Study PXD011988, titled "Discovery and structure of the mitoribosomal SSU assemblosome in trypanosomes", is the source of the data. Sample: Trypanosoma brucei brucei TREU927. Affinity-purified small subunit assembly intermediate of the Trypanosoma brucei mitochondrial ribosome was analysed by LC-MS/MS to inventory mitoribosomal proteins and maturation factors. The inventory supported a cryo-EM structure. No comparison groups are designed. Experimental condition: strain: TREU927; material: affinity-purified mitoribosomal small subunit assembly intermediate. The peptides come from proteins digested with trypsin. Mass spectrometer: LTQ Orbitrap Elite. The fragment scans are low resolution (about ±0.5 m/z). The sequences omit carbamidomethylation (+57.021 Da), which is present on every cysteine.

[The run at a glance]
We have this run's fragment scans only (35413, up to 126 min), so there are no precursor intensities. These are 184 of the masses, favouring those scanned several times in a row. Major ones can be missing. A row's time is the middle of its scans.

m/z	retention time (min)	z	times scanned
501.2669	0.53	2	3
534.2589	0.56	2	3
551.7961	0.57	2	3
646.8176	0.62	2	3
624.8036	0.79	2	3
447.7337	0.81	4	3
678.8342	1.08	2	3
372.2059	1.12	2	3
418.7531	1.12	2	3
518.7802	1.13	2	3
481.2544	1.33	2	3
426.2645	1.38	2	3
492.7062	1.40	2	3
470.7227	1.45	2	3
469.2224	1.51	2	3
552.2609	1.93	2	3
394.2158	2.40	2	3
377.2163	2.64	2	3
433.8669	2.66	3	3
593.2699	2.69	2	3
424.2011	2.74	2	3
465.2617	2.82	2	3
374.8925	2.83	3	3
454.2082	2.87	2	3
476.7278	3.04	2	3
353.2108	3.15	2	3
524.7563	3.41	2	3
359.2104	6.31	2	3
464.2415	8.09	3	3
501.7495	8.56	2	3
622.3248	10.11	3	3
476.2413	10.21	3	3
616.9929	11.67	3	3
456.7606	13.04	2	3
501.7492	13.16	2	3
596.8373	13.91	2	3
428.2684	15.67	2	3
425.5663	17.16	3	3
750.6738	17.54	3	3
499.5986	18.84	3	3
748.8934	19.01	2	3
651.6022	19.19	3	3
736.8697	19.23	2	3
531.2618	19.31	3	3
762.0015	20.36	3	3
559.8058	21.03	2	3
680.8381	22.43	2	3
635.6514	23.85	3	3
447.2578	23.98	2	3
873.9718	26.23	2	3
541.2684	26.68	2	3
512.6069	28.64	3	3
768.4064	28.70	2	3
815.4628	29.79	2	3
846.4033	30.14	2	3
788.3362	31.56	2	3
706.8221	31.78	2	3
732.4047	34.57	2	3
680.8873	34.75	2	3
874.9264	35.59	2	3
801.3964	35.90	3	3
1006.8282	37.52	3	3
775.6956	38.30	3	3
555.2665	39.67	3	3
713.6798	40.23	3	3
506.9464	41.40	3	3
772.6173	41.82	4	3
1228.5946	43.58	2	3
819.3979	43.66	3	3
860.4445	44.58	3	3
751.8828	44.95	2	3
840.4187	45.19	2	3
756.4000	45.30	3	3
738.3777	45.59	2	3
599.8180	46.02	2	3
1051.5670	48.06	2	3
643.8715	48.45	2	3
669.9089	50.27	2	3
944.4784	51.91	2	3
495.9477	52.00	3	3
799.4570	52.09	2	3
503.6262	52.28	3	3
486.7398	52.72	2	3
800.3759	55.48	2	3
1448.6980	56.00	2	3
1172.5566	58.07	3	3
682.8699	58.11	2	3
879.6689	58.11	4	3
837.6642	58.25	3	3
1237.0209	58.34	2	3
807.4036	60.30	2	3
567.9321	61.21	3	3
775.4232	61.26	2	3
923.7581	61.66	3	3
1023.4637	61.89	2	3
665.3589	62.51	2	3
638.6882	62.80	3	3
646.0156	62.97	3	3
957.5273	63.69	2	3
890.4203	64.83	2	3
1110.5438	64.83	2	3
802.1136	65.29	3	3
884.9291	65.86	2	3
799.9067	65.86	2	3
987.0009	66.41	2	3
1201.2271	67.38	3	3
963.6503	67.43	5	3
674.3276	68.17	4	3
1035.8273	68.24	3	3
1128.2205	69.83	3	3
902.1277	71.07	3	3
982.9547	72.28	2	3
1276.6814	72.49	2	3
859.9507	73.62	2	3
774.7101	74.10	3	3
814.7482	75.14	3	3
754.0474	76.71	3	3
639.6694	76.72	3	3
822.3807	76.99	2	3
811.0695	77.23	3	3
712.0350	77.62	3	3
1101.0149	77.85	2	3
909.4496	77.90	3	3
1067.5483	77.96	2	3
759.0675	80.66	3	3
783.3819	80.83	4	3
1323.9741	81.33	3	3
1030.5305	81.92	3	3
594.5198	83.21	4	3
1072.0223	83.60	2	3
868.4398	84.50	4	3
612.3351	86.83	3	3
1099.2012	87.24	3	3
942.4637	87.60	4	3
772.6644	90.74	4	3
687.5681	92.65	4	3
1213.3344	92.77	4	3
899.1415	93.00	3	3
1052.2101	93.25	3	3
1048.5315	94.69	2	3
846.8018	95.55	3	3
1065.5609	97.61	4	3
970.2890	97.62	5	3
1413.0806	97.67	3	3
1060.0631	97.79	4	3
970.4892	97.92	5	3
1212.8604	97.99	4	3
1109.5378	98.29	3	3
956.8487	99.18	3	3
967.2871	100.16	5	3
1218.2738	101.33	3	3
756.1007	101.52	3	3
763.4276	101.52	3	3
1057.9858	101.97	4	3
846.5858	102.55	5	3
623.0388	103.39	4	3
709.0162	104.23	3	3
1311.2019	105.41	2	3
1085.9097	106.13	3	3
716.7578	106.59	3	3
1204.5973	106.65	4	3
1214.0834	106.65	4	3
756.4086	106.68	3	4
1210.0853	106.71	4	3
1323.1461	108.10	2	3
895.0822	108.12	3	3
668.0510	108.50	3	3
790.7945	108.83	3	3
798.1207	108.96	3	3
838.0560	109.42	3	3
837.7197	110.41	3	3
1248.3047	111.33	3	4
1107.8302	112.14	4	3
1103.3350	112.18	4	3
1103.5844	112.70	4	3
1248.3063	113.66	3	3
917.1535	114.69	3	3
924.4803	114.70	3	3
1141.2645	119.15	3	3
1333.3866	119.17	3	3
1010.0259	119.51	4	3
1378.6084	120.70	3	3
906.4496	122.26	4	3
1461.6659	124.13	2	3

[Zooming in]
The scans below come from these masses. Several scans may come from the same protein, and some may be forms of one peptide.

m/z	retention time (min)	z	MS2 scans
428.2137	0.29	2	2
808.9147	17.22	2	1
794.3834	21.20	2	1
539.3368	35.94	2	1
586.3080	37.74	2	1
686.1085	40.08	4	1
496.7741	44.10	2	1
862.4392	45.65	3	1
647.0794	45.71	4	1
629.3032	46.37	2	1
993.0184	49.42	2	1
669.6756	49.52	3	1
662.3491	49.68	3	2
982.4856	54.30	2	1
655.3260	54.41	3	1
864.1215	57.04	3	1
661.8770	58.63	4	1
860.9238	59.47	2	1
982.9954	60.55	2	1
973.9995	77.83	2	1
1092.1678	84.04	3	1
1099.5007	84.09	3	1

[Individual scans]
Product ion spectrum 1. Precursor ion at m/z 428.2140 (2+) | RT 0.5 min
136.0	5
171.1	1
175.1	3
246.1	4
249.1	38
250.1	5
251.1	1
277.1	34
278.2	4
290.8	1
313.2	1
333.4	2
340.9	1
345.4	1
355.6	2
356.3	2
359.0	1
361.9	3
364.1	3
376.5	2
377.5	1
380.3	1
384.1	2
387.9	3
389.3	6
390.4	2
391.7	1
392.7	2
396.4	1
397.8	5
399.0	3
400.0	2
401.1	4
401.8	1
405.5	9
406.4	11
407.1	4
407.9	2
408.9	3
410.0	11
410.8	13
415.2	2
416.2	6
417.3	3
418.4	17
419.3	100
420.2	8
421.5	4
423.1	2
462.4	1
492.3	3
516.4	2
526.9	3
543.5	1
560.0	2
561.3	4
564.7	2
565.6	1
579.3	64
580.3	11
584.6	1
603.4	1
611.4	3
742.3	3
Candidates:
1. LYSSTER: probable
Identified fragments:
136.0 → immonium Y
175.1 → y(1)
249.1 → a(2)
277.1 → b(2)
364.1 → b(3)
405.5 → y(3)
419.3 → p-H2O++
492.3 → y(4)
561.3 → y(5)-H2O
579.3 → y(5)
580.3 → y(5) isotope
742.3 → y(6)

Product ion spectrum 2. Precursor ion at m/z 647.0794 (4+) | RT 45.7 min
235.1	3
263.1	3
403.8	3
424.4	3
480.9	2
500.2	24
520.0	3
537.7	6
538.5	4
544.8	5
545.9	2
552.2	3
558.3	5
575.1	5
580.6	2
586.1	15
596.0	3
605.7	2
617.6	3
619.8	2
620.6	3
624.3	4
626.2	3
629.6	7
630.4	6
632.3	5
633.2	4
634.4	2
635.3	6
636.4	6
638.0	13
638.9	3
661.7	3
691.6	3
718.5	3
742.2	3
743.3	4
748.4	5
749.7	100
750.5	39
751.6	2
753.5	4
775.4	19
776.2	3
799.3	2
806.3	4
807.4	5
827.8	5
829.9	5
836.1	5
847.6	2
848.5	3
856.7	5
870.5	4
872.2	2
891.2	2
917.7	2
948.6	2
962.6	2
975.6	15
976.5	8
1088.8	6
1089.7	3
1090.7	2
Candidates:
1. VYVDDVGVQLPMVPPHAPVHEMR: confident
Identified fragments:
263.1 → b(2)
500.2 → y(13)+++
586.1 → y(10)++
748.4 → b(7)
749.7 → y(13)++
775.4 → y(21)+++
847.6 → b(8)
975.6 → b(9)
1088.8 → b(10)
1089.7 → b(10) isotope

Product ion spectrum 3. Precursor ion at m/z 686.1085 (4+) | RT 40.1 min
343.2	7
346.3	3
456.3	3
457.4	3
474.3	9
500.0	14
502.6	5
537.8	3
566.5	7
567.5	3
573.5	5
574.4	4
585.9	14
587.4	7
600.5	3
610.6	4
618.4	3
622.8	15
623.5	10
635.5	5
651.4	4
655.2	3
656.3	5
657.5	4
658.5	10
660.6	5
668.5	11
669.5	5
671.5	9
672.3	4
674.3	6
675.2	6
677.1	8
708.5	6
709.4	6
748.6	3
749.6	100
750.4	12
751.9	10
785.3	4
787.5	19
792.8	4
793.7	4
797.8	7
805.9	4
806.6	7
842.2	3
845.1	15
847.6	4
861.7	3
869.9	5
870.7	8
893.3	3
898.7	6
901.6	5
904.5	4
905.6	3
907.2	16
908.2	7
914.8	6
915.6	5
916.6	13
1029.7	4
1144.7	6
Relative to scan 2, this peptide measures about 156.12 Da heavier. Recurring here: scan 2's y(10)++, y(13)++ and y(13)+++. Moved by the same mass: that scan's b(7) to 904.5 (b(8) here).
Candidates:
1. RVYVDDVGVQLPMVPPHAPVHEMR: likely
Identified fragments:
500.0 → y(13)+++
585.9 → y(10)++
622.8 → b(11)++
671.5 → b(12)++ or y(5)
749.6 → y(13)++
805.9 → y(14)++
869.9 → y(15)++
904.5 → b(8)

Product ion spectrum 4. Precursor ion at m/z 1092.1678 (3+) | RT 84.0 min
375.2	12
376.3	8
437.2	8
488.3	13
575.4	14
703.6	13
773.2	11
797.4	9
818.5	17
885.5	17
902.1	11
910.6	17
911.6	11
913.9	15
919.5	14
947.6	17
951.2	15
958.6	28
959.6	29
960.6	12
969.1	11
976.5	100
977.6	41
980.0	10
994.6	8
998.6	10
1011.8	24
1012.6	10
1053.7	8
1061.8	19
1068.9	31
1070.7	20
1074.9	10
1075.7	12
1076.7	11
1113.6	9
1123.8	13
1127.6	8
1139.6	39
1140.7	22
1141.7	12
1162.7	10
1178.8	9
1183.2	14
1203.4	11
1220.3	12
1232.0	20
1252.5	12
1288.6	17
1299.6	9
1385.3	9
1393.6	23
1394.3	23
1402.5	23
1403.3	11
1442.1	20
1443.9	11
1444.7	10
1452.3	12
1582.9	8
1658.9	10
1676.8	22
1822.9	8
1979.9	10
Candidates:
1. EVNEPLDLTDSTETMFAELYGTDQSINNK: confident
Identified fragments:
375.2 → y(3)
488.3 → y(4)
575.4 → y(5)
773.2 → b(14)++
797.4 → b(7)
818.5 → y(7)
910.6 → b(8)
911.6 → b(8) isotope
919.5 → y(8)
947.6 → b(17)++
958.6 → y(9)-H2O
959.6 → y(9)-NH3
960.6 → y(9)-NH3 isotope
976.5 → y(9)
977.6 → y(9) isotope
994.6 → b(9)-NH3
1068.9 → b(19)++
1074.9 → y(19)++
1123.8 → y(20)-H2O++
1139.6 → y(10)
1140.7 → y(10) isotope
1178.8 → b(21)++
1183.2 → y(21)++
1220.3 → b(22)-H2O++
1385.3 → b(25)-H2O++
1394.3 → b(25)++
1402.5 → y(25)++
1443.9 → b(13)
1444.7 → b(13) isotope
1822.9 → b(16)

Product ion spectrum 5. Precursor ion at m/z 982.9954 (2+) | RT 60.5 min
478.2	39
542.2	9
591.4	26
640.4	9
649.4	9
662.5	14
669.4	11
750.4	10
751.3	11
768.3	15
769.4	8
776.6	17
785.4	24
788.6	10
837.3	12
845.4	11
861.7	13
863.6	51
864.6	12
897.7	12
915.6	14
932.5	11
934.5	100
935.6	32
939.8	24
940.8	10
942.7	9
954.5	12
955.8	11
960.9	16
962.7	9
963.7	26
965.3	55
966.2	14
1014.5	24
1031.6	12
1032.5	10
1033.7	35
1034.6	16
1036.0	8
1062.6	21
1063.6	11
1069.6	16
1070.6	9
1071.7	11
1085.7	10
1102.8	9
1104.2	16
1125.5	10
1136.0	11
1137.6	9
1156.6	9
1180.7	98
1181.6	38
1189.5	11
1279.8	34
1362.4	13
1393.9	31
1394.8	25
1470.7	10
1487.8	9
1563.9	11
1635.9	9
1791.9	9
Candidates:
1. NESAGLNVFVASNAITAMR: confident
Identified fragments:
478.2 → y(4)
591.4 → y(5)
640.4 → y(12)++
662.5 → y(6)
669.4 → b(7)-NH3
776.6 → y(7)
785.4 → b(8)
861.7 → y(17)++
863.6 → y(8)
864.6 → y(8) isotope
915.6 → b(9)-NH3
932.5 → b(9)
934.5 → y(9)
935.6 → y(9) isotope
1014.5 → b(10)-NH3
1031.6 → b(10)
1032.5 → b(10) isotope
1033.7 → y(10)
1034.6 → y(10) isotope
1085.7 → b(11)-NH3
1102.8 → b(11)
1180.7 → y(11)
1181.6 → y(11) isotope
1279.8 → y(12)
1393.9 → y(13)
1394.8 → y(13) isotope
1470.7 → b(15)-NH3
1487.8 → b(15)
1563.9 → y(15)

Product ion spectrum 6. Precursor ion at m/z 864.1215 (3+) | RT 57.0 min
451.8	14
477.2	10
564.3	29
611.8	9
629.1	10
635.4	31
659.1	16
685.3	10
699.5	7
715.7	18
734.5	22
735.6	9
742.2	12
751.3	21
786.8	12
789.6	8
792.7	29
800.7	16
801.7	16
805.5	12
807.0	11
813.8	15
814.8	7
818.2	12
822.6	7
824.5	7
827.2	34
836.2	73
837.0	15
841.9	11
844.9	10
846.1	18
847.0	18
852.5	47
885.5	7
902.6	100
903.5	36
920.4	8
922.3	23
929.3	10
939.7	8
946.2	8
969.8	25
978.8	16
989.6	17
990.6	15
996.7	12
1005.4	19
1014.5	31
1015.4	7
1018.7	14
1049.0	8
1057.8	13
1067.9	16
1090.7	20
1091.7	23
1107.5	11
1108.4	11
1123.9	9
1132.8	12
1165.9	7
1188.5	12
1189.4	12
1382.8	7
Candidates:
1. TLIFN(+0.98)DLRVNELATSPAVASTNSR: possible
2. TLIFNDLRVN(+0.98)ELATSPAVASTNSR: possible
Localization is not certain.
Identified fragments, taking the likeliest candidate:
451.8 → y(9)++
477.2 → y(4)
564.3 → y(5)
635.4 → y(6)
659.1 → b(11)++
715.7 → b(12)++
734.5 → y(7)
735.6 → y(7) isotope
751.3 → b(13)++
805.5 → y(8)
836.2 → b(15)-H2O++
844.9 → b(15)++
885.5 → y(9)-NH3
902.6 → y(9)
903.5 → y(9) isotope
929.3 → b(17)++
969.8 → b(18)-H2O++
978.8 → b(18)++
989.6 → y(10)
1014.5 → b(19)++
1057.8 → b(20)++
1090.7 → y(11)
1108.4 → b(21)++

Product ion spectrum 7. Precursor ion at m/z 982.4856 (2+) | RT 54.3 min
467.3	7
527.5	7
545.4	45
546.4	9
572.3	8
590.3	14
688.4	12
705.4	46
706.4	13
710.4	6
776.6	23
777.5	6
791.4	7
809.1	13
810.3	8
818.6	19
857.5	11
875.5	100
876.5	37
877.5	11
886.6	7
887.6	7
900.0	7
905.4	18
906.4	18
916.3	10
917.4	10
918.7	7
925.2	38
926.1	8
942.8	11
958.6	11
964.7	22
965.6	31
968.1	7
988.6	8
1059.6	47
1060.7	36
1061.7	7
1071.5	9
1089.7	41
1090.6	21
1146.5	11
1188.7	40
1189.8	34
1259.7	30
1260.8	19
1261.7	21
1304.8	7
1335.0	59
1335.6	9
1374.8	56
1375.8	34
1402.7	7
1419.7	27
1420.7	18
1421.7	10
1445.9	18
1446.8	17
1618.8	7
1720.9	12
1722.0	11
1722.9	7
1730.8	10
Candidates:
1. DKGSMAWEALGLCPTLSK: confident
Identified fragments:
527.5 → y(5)-H2O
545.4 → y(5)
546.4 → y(5) isotope
572.3 → b(6)-H2O
590.3 → b(6)
688.4 → y(6)-NH3 or y(12)++
705.4 → y(6)
706.4 → y(6) isotope
710.4 → b(13)++
776.6 → b(7)
777.5 → b(7) isotope
818.6 → y(7)
857.5 → y(8)-H2O
875.5 → y(8)
876.5 → y(8) isotope
887.6 → b(8)-H2O
905.4 → b(8)
916.3 → y(17)-H2O++
925.2 → y(17)++
958.6 → b(9)-H2O
988.6 → y(9)
1059.6 → y(10)
1060.7 → y(10) isotope
1071.5 → b(10)-H2O
1089.7 → b(10)
1090.6 → b(10) isotope
1146.5 → b(11)
1188.7 → y(11)
1189.8 → y(11) isotope
1259.7 → b(12)
1260.8 → b(12) isotope
1374.8 → y(12)
1375.8 → y(12) isotope
1402.7 → b(13)-NH3
1419.7 → b(13)
1420.7 → b(13) isotope
1445.9 → y(13)
1446.8 → y(13) isotope
1720.9 → y(16)
1722.0 → y(16) isotope
1730.8 → b(16)

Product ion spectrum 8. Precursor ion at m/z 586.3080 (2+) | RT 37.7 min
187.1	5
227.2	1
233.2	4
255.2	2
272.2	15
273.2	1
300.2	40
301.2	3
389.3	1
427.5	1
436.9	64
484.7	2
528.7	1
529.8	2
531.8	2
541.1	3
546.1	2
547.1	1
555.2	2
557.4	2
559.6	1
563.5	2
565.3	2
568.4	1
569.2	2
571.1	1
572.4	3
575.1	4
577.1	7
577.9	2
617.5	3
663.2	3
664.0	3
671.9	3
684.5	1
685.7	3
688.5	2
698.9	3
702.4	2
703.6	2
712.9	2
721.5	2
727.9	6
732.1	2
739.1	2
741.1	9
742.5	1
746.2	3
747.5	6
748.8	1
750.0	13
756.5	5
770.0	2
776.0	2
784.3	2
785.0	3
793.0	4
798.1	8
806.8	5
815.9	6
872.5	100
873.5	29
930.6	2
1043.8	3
Candidates:
1. LWPSAEALER: probable
Identified fragments:
272.2 → a(2)
300.2 → b(2)
436.9 → y(8)++
617.5 → y(5)
688.5 → y(6)
872.5 → y(8)
873.5 → y(8) isotope

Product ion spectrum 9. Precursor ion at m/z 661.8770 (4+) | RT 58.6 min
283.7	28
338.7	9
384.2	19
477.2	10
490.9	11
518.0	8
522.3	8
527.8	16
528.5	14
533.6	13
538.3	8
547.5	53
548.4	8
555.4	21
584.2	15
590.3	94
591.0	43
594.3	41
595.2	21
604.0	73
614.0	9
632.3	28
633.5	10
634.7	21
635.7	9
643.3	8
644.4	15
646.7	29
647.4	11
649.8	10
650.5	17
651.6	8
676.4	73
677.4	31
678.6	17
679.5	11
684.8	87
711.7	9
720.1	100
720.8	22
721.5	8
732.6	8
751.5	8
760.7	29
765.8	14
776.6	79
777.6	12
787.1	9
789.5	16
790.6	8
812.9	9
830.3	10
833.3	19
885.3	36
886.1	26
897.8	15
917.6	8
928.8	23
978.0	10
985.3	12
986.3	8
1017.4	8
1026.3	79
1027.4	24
Candidates:
1. LRNPLPCELLLGTLHQLPGPHIR: confident
Identified fragments:
384.2 → b(3)
490.9 → b(8)++
522.3 → y(4)
547.5 → b(9)++
594.3 → b(5)
595.2 → b(5) isotope
604.0 → b(10)++
634.7 → y(11)++
676.4 → y(6)
677.4 → y(6) isotope
684.8 → y(18)+++
720.1 → y(13)++
776.6 → y(14)++
789.5 → y(7)
790.6 → y(7) isotope
833.3 → y(15)++
897.8 → y(16)++
917.6 → y(8)
928.8 → b(16)++
985.3 → b(17)++
1026.3 → y(18)++

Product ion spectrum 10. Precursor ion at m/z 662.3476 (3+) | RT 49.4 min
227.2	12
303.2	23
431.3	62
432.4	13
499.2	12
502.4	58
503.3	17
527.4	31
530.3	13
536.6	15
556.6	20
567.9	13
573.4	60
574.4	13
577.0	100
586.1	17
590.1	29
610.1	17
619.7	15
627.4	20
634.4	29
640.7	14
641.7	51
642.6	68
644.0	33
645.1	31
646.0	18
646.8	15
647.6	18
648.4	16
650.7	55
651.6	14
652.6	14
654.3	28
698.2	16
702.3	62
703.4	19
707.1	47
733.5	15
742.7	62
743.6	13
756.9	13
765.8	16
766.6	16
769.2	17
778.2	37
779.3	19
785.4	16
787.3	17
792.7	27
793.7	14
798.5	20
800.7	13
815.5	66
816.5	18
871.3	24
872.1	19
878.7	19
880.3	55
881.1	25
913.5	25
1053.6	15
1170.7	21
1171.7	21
Candidates:
1. IITDNDLQGTVLEAAQQR: confident
Identified fragments:
227.2 → b(2)
303.2 → y(2)
431.3 → y(3)
432.4 → y(3) isotope
502.4 → y(4)
503.3 → y(4) isotope
527.4 → b(10)-H2O++
536.6 → b(10)++ or y(10)++
573.4 → y(5)
574.4 → y(5) isotope
577.0 → b(11)-H2O++
586.1 → b(11)++
642.6 → b(12)++
702.3 → y(6)
703.4 → y(6) isotope
707.1 → b(13)++
733.5 → b(14)-H2O++
742.7 → b(14)++
778.2 → b(15)++
785.4 → b(7)
815.5 → y(7)
816.5 → y(7) isotope
880.3 → y(16)++
913.5 → b(8)
1170.7 → b(11)

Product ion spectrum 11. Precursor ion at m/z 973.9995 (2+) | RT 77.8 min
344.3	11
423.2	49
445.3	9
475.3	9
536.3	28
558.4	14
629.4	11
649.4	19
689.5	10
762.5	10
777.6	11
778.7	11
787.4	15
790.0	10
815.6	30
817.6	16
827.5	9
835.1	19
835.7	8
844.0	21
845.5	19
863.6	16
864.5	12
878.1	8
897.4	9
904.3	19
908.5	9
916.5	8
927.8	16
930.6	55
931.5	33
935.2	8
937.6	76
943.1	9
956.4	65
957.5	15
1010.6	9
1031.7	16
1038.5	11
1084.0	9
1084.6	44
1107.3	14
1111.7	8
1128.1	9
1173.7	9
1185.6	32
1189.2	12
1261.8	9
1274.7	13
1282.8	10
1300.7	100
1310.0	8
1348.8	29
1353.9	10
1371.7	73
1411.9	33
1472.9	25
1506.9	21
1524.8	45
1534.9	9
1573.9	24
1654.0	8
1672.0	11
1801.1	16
Candidates:
1. IFITTADTFCQLLFEK: confident
Identified fragments:
423.2 → y(3)
475.3 → b(4)
536.3 → y(4)
558.4 → b(5)-H2O
629.4 → b(6)-H2O
649.4 → y(5)
762.5 → b(7)
777.6 → y(6)
787.4 → y(13)++
844.0 → y(14)++
845.5 → b(8)-H2O
863.6 → b(8)
937.6 → y(7)
1010.6 → b(9)
1084.6 → y(8)
1185.6 → y(9)
1300.7 → y(10)
1371.7 → y(11)
1411.9 → b(12)
1472.9 → y(12)
1506.9 → b(13)-H2O
1524.8 → b(13)
1573.9 → y(13)
1654.0 → b(14)-H2O
1672.0 → b(14)
1801.1 → b(15)

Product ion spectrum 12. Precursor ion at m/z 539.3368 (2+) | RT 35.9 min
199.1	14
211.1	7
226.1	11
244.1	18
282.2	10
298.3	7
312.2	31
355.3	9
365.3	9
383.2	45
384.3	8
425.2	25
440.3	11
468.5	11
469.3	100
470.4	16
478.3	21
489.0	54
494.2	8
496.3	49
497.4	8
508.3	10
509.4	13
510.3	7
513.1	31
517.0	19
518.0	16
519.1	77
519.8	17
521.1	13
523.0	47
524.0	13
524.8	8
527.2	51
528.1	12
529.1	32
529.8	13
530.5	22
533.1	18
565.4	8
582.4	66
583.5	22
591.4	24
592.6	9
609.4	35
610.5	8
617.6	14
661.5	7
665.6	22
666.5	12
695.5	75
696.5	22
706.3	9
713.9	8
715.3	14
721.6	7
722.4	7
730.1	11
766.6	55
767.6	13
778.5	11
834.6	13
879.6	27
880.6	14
Candidates:
1. TPLALLPQPK: confident
Identified fragments:
199.1 → b(2)
244.1 → y(2)
312.2 → b(3)
355.3 → a(4)
365.3 → b(4)-H2O
383.2 → b(4)
384.3 → b(4) isotope
440.3 → y(8)++
469.3 → y(4)
470.4 → y(4) isotope
478.3 → b(5)-H2O
489.0 → y(9)++
496.3 → b(5)
497.4 → b(5) isotope
530.5 → p-H2O++
565.4 → y(5)-NH3
582.4 → y(5)
583.5 → y(5) isotope
591.4 → b(6)-H2O
592.6 → b(6)-H2O isotope
609.4 → b(6)
610.5 → b(6) isotope
695.5 → y(6)
696.5 → y(6) isotope
766.6 → y(7)
767.6 → y(7) isotope
834.6 → b(8)
879.6 → y(8)
880.6 → y(8) isotope

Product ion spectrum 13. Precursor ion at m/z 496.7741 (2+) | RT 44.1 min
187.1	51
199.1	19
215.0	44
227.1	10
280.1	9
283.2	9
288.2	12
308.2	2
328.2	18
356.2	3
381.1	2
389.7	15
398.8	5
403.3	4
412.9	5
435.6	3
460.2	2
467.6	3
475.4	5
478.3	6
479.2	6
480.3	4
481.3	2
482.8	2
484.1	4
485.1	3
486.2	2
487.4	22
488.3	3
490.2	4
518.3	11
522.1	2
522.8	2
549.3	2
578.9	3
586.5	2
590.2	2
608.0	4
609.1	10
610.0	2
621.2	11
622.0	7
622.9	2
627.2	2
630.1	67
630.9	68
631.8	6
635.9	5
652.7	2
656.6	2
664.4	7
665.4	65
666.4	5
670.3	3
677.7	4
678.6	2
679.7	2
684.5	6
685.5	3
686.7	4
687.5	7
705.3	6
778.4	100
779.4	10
Candidates:
1. TLIFN(+0.98)DLR: confident
Identified fragments:
187.1 → a(2)
215.0 → b(2)
288.2 → y(2)
328.2 → b(3)
389.7 → y(6)++
403.3 → y(3)
475.4 → b(4)
518.3 → y(4)
665.4 → y(5)
666.4 → y(5) isotope
705.3 → b(6)
778.4 → y(6)
779.4 → y(6) isotope

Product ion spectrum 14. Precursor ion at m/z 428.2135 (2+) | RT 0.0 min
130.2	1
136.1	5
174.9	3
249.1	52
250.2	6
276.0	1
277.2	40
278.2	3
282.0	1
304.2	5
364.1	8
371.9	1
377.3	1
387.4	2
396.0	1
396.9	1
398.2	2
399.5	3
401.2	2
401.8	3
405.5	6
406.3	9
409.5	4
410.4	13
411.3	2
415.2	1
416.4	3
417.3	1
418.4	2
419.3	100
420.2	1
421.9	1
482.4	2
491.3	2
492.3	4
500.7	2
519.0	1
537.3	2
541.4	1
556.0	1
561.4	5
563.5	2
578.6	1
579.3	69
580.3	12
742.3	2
The same precursor as scan 1. Recurring here: that scan's b(2), b(3), y(4), y(5) and y(6).
Candidates:
1. LYSSTER: confident
Identified fragments:
136.1 → immonium Y
249.1 → a(2)
277.2 → b(2)
304.2 → y(2)
364.1 → b(3)
419.3 → p-H2O++
492.3 → y(4)
561.4 → y(5)-H2O
579.3 → y(5)
580.3 → y(5) isotope
742.3 → y(6)

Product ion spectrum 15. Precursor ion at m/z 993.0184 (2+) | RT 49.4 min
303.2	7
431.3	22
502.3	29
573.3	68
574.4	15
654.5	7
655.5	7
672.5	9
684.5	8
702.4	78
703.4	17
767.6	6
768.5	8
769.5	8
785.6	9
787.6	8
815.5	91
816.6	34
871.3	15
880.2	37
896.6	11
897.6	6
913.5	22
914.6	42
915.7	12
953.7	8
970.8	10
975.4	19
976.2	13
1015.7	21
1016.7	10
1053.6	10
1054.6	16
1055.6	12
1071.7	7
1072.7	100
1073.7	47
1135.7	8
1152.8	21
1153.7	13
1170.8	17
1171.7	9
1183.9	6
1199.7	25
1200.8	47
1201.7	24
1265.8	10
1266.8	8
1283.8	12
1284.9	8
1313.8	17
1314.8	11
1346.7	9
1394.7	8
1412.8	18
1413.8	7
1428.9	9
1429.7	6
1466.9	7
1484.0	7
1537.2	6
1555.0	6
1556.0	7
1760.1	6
Same neutral mass as scan 10, at another charge and at about the same time. Recurring here: scan 10's b(11), y(2), y(3), y(4), y(5), y(6), y(7) and y(16)++.
Candidates:
1. IITDNDLQGTVLEAAQQR: confident
Identified fragments:
303.2 → y(2)
431.3 → y(3)
502.3 → y(4)
573.3 → y(5)
574.4 → y(5) isotope
654.5 → b(6)-H2O
672.5 → b(6)
684.5 → y(6)-H2O
702.4 → y(6)
703.4 → y(6) isotope
767.6 → b(7)-H2O
768.5 → b(7)-NH3
785.6 → b(7)
815.5 → y(7)
816.6 → y(7) isotope
880.2 → y(16)++
896.6 → y(8)-H2O or b(8)-NH3
913.5 → b(8)
914.6 → y(8)
915.7 → y(8) isotope
1015.7 → y(9)
1016.7 → y(9) isotope
1053.6 → b(10)-H2O
1054.6 → b(10)-NH3
1071.7 → b(10)
1072.7 → y(10)
1073.7 → y(10) isotope
1170.8 → b(11)
1171.7 → b(11) isotope
1200.8 → y(11)
1201.7 → y(11) isotope
1265.8 → b(12)-H2O
1283.8 → b(12)
1284.9 → b(12) isotope
1313.8 → y(12)
1314.8 → y(12) isotope
1394.7 → b(13)-H2O
1412.8 → b(13)
1413.8 → b(13) isotope
1428.9 → y(13)
1429.7 → y(13) isotope
1466.9 → b(14)-NH3
1484.0 → b(14)
1555.0 → b(15)
1556.0 → b(15) isotope

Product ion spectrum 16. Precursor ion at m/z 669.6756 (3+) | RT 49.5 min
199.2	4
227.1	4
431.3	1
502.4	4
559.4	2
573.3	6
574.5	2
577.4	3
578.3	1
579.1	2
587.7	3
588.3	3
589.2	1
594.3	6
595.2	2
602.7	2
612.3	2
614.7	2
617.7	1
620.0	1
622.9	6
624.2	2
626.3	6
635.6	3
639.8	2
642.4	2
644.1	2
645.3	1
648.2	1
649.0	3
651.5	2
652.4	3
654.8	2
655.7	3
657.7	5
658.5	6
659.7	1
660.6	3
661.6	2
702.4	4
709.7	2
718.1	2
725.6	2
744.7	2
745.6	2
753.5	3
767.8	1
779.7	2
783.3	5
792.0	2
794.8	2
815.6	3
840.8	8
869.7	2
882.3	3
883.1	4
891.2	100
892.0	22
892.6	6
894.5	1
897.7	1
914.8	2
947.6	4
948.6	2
Compared with scan 15, the neutral mass is about 21.98 Da heavier. The peaks in common include scan 15's y(4), y(5), y(6) and y(7). Moved by the same mass, divided by the ion's charge: scan 15's y(16)++ to 891.2.
Candidates:
1. IITDNDLQGTVLEAAQQR with a sodium ion in place of a proton (+21.982 Da) (unlocalised): probable
Identified fragments:
199.2 → a(2)
227.1 → b(2)
502.4 → y(4)
573.3 → y(5)
702.4 → y(6)
753.5 → b(14)++
815.6 → y(7)
840.8 → y(15)++
891.2 → y(16)++
947.6 → y(17)++

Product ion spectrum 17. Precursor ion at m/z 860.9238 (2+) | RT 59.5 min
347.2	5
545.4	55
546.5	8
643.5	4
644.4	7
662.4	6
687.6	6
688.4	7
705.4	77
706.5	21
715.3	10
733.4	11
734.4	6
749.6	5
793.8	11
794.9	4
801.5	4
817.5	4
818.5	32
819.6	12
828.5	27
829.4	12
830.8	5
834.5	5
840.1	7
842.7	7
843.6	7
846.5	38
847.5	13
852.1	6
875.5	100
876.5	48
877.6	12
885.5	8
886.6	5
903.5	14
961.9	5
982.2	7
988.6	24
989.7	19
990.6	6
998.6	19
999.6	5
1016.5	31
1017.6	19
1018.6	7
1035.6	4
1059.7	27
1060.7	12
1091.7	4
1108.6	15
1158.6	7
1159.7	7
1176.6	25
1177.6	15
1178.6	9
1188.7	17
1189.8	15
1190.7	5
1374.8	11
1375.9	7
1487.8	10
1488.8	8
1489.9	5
Against scan 7, the neutral mass is about 243.12 Da lighter. Recurring here: that scan's y(5), y(6), y(7), y(8), y(9), y(10), y(11) and y(12). Shifted by that mass: that scan's b(8) to 662.4 (b(6) here), b(10) to 846.5 (b(8) here), b(11) to 903.5 (b(9) here), b(12) to 1016.5 (b(10) here), b(13) to 1176.6 (b(11) here).
Candidates:
1. GSMAWEALGLCPTLSK: confident
Identified fragments:
545.4 → y(5)
546.5 → y(5) isotope
644.4 → b(6)-H2O
662.4 → b(6)
688.4 → y(6)-NH3
705.4 → y(6)
706.5 → y(6) isotope
715.3 → b(7)-H2O
733.4 → b(7)
734.4 → b(7) isotope
801.5 → y(7)-NH3
818.5 → y(7)
819.6 → y(7) isotope
828.5 → b(8)-H2O
829.4 → b(8)-H2O isotope
846.5 → b(8)
847.5 → b(8) isotope
852.1 → p-H2O++
875.5 → y(8)
876.5 → y(8) isotope
885.5 → b(9)-H2O
886.6 → b(9)-H2O isotope
903.5 → b(9)
988.6 → y(9)
989.7 → y(9) isotope
998.6 → b(10)-H2O
999.6 → b(10)-H2O isotope
1016.5 → b(10)
1017.6 → b(10) isotope
1059.7 → y(10)
1060.7 → y(10) isotope
1158.6 → b(11)-H2O
1176.6 → b(11)
1177.6 → b(11) isotope
1188.7 → y(11)
1189.8 → y(11) isotope
1374.8 → y(12)
1375.9 → y(12) isotope
1487.8 → b(14)
1488.8 → b(14) isotope

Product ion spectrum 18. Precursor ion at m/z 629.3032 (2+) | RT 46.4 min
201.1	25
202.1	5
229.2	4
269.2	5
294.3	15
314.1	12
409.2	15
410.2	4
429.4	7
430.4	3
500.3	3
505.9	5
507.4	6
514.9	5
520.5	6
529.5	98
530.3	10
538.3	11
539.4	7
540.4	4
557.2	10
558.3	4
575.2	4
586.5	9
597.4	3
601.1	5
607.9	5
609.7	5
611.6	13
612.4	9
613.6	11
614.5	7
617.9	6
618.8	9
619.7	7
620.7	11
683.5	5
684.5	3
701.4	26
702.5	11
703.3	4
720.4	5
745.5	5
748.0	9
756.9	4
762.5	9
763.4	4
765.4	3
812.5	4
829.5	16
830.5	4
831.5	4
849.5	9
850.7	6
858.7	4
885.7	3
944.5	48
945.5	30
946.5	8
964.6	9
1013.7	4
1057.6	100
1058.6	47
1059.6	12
Candidates:
1. SILDQYEDFK: confident
Identified fragments:
201.1 → b(2)
294.3 → y(2)
314.1 → b(3)
409.2 → y(3)
410.2 → y(3) isotope
429.4 → b(4)
529.5 → y(8)++
538.3 → y(4)
557.2 → b(5)
558.3 → b(5) isotope
620.7 → p-H2O++
683.5 → y(5)-H2O
701.4 → y(5)
720.4 → b(6)
812.5 → y(6)-NH3
829.5 → y(6)
830.5 → y(6) isotope
849.5 → b(7)
850.7 → b(7) isotope
944.5 → y(7)
945.5 → y(7) isotope
964.6 → b(8)
1057.6 → y(8)
1058.6 → y(8) isotope

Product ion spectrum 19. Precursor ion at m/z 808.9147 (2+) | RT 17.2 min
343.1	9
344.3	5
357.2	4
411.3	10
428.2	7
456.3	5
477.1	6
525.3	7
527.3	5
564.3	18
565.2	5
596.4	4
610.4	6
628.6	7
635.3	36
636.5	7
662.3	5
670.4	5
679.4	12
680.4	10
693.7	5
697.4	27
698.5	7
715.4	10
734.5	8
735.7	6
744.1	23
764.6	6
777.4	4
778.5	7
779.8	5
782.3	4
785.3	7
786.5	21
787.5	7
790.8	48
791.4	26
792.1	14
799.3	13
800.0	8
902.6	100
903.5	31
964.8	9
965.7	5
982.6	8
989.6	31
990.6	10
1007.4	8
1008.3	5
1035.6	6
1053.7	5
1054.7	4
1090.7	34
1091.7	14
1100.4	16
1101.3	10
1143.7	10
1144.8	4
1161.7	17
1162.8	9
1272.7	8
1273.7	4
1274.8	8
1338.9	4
Candidates:
1. VNELATSPAVASTNSR: confident
Identified fragments:
343.1 → b(3)
456.3 → b(4)
527.3 → b(5)
564.3 → y(5)
565.2 → y(5) isotope
610.4 → b(6)-H2O
635.3 → y(6)
636.5 → y(6) isotope
697.4 → b(7)-H2O
715.4 → b(7)
734.5 → y(7)
800.0 → p-H2O++
902.6 → y(9)
903.5 → y(9) isotope
982.6 → b(10)
989.6 → y(10)
990.6 → y(10) isotope
1035.6 → b(11)-H2O
1053.7 → b(11)
1090.7 → y(11)
1091.7 → y(11) isotope
1143.7 → y(12)-H2O
1144.8 → y(12)-H2O isotope
1161.7 → y(12)
1162.8 → y(12) isotope
1274.8 → y(13)

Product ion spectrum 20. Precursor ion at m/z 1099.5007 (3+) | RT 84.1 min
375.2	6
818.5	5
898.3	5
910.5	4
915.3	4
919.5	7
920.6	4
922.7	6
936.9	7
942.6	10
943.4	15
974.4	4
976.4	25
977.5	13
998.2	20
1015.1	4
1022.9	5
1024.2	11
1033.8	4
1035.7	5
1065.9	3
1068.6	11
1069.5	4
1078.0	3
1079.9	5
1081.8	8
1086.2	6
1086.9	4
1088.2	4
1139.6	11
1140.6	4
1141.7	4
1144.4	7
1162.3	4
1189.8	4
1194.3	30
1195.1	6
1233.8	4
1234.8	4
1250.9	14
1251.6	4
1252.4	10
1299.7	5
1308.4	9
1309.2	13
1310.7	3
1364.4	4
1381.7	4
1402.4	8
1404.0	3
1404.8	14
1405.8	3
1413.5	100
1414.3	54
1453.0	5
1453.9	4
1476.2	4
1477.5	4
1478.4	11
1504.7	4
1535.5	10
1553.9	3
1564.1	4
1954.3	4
Relative to scan 4, this peptide measures about 22.00 Da heavier. The peaks in common include that scan's b(8), y(3), y(7), y(8), y(9) and y(10). Shifted by that mass, divided by the ion's charge: that scan's y(19)++ to 1086.2, y(21)++ to 1194.3, y(25)++ to 1413.5.
Candidates:
1. EVNEPLDLTDSTETMFAELYGTDQSINNK + a sodium ion in place of a proton (+21.982 Da) (site open): probable
Identified fragments:
375.2 → y(3)
818.5 → y(7)
910.5 → b(8)
919.5 → y(8)
920.6 → y(8) isotope
976.4 → y(9)
977.5 → y(9) isotope
1022.9 → b(18)++
1086.2 → y(19)++
1139.6 → y(10)
1140.6 → y(10) isotope
1194.3 → y(21)++
1250.9 → y(22)++
1252.4 → y(11)
1308.4 → y(23)++
1381.7 → y(12)
1413.5 → y(25)++
1477.5 → y(26)++

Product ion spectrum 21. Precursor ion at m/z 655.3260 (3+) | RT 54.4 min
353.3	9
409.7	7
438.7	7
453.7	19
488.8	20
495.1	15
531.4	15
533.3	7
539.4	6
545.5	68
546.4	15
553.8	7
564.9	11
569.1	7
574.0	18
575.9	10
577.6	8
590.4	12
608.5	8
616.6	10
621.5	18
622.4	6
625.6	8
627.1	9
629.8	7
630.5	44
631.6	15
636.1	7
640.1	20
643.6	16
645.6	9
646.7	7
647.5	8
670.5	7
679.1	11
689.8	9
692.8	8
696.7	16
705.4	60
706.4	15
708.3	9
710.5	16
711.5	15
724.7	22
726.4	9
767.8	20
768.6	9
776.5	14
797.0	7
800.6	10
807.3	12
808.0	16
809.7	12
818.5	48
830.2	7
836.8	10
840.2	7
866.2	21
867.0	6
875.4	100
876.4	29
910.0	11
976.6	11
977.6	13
Same neutral mass as scan 7, in a different charge state and at about the same time. Shared peaks include that scan's b(6), b(7), b(13)++, y(6), y(7) and y(8).
Candidates:
1. DKGSMAWEALGLCPTLSK: confident
Identified fragments:
409.7 → y(7)++
488.8 → b(9)++
495.1 → y(9)++
545.5 → y(5) or b(10)++
574.0 → b(11)++
590.4 → b(6)
630.5 → b(12)++
705.4 → y(6)
706.4 → y(6) isotope
710.5 → b(13)++
776.5 → b(7)
809.7 → b(15)++
818.5 → y(7)
866.2 → b(16)++
875.4 → y(8)
876.4 → y(8) isotope
976.6 → b(9)

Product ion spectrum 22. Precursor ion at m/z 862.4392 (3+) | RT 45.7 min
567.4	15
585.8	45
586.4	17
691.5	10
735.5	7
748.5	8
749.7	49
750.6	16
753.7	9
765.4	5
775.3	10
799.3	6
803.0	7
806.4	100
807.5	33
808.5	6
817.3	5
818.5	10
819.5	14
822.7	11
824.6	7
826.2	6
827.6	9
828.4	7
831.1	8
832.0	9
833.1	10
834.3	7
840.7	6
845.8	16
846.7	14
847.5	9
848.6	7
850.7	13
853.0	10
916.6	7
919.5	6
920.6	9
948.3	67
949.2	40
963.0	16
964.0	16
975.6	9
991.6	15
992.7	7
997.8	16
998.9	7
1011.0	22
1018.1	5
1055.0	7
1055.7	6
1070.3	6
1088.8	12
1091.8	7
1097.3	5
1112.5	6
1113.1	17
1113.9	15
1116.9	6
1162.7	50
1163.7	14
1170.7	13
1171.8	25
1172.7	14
The same neutral mass as scan 2, at another charge and at about the same time. The peaks in common include that scan's b(9), y(10)++, y(13)++ and y(21)+++.
Candidates:
1. VYVDDVGVQLPMVPPHAPVHEMR: probable
Identified fragments:
585.8 → y(10)++
749.7 → y(13)++
775.3 → y(21)+++
806.4 → y(14)++
919.5 → y(16)++
948.3 → y(17)++
975.6 → b(9)
997.8 → y(18)++
1055.0 → y(19)++
1112.5 → y(20)++
1170.7 → y(10)

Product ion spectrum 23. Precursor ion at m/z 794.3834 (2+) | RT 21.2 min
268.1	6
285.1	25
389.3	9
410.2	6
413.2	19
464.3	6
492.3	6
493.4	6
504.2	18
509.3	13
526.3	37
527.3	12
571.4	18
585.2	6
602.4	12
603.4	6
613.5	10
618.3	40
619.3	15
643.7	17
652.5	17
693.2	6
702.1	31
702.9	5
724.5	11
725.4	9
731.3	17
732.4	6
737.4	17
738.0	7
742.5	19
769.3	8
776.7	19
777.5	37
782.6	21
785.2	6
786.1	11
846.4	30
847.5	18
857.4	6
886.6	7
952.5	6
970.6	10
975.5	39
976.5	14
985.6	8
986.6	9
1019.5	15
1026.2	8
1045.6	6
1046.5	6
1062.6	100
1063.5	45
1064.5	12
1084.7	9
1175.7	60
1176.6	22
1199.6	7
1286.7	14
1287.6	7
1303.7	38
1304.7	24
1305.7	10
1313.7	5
Candidates:
1. NAVQISEDLNDNQK: confident
Identified fragments:
268.1 → b(3)-NH3
285.1 → b(3)
389.3 → y(3)
413.2 → b(4)
504.2 → y(4)
509.3 → b(5)-NH3
526.3 → b(5)
527.3 → b(5) isotope
613.5 → b(6)
618.3 → y(5)
619.3 → y(5) isotope
652.5 → y(11)++
702.1 → y(12)++
731.3 → y(6)
732.4 → y(6) isotope
737.4 → y(13)++
742.5 → b(7)
846.4 → y(7)
847.5 → y(7) isotope
857.4 → b(8)
952.5 → b(9)-H2O
970.6 → b(9)
975.5 → y(8)
976.5 → y(8) isotope
1045.6 → y(9)-NH3
1062.6 → y(9)
1063.5 → y(9) isotope
1084.7 → b(10)
1175.7 → y(10)
1176.6 → y(10) isotope
1199.6 → b(11)
1286.7 → y(11)-NH3
1287.6 → y(11)-NH3 isotope
1303.7 → y(11)
1304.7 → y(11) isotope
1313.7 → b(12)

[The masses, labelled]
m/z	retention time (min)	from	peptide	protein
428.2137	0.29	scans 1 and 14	LYSSTER	ATP-dependent RNA helicase (D6XFK8)
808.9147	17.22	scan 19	VNELATSPAVASTNSR	ATP-dependent RNA helicase (D6XFK8)
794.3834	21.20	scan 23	NAVQISEDLNDNQK	ATP-dependent RNA helicase (D6XFK8)
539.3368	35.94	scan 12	TPLALLPQPK	ATP-dependent RNA helicase (D6XFK8)
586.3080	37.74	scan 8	LWPSAEALER	ATP-dependent RNA helicase (D6XFK8)
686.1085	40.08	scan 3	RVYVDDVGVQLPMVPPHAPVHEMR (uncertain)	ATP-dependent RNA helicase (D6XFK8), if the peptide is right
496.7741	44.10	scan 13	TLIFN(+0.98)DLR	ATP-dependent RNA helicase (D6XFK8)
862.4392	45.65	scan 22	VYVDDVGVQLPMVPPHAPVHEMR	ATP-dependent RNA helicase (D6XFK8)
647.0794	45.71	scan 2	VYVDDVGVQLPMVPPHAPVHEMR	ATP-dependent RNA helicase (D6XFK8)
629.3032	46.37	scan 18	SILDQYEDFK	ATP-dependent RNA helicase (D6XFK8)
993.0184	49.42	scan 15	IITDNDLQGTVLEAAQQR	ATP-dependent RNA helicase (D6XFK8)
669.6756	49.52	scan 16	IITDNDLQGTVLEAAQQR + a sodium ion in place of a proton (+21.982 Da) (site open)	ATP-dependent RNA helicase (D6XFK8)
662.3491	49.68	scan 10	IITDNDLQGTVLEAAQQR	ATP-dependent RNA helicase (D6XFK8)
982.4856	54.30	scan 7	DKGSMAWEALGLCPTLSK	ATP-dependent RNA helicase (D6XFK8)
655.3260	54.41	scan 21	DKGSMAWEALGLCPTLSK	ATP-dependent RNA helicase (D6XFK8)
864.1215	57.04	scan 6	TLIFN(+0.98)DLRVNELATSPAVASTNSR (only a guess)	ATP-dependent RNA helicase (D6XFK8), if the peptide is right
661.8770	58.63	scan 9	LRNPLPCELLLGTLHQLPGPHIR	ATP-dependent RNA helicase (D6XFK8)
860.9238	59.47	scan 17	GSMAWEALGLCPTLSK	ATP-dependent RNA helicase (D6XFK8)
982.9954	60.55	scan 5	NESAGLNVFVASNAITAMR	ATP-dependent RNA helicase (D6XFK8)
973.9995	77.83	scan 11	IFITTADTFCQLLFEK	ATP-dependent RNA helicase (D6XFK8)
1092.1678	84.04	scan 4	EVNEPLDLTDSTETMFAELYGTDQSINNK	ATP-dependent RNA helicase (D6XFK8)
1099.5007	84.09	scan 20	EVNEPLDLTDSTETMFAELYGTDQSINNK with a sodium ion in place of a proton (+21.982 Da) (unlocalised)	ATP-dependent RNA helicase (D6XFK8)

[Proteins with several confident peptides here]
- Scans 1, 2, 4, 5, 7, 8, 9, 10, 11, 12, 13, 14, 15, 16, 17, 18, 19, 20, 21, 22 and 23: 15 peptides of ATP-dependent RNA helicase (Tb04.1H19.1490, D6XFK8). These scans cover residues 16-25, 45-54, 60-76, 100-160, 163-186, 196-213, 266-284, 340-355, 368-390 and 393-415 of its 739 residues. Scans 3 and 6 may belong here too.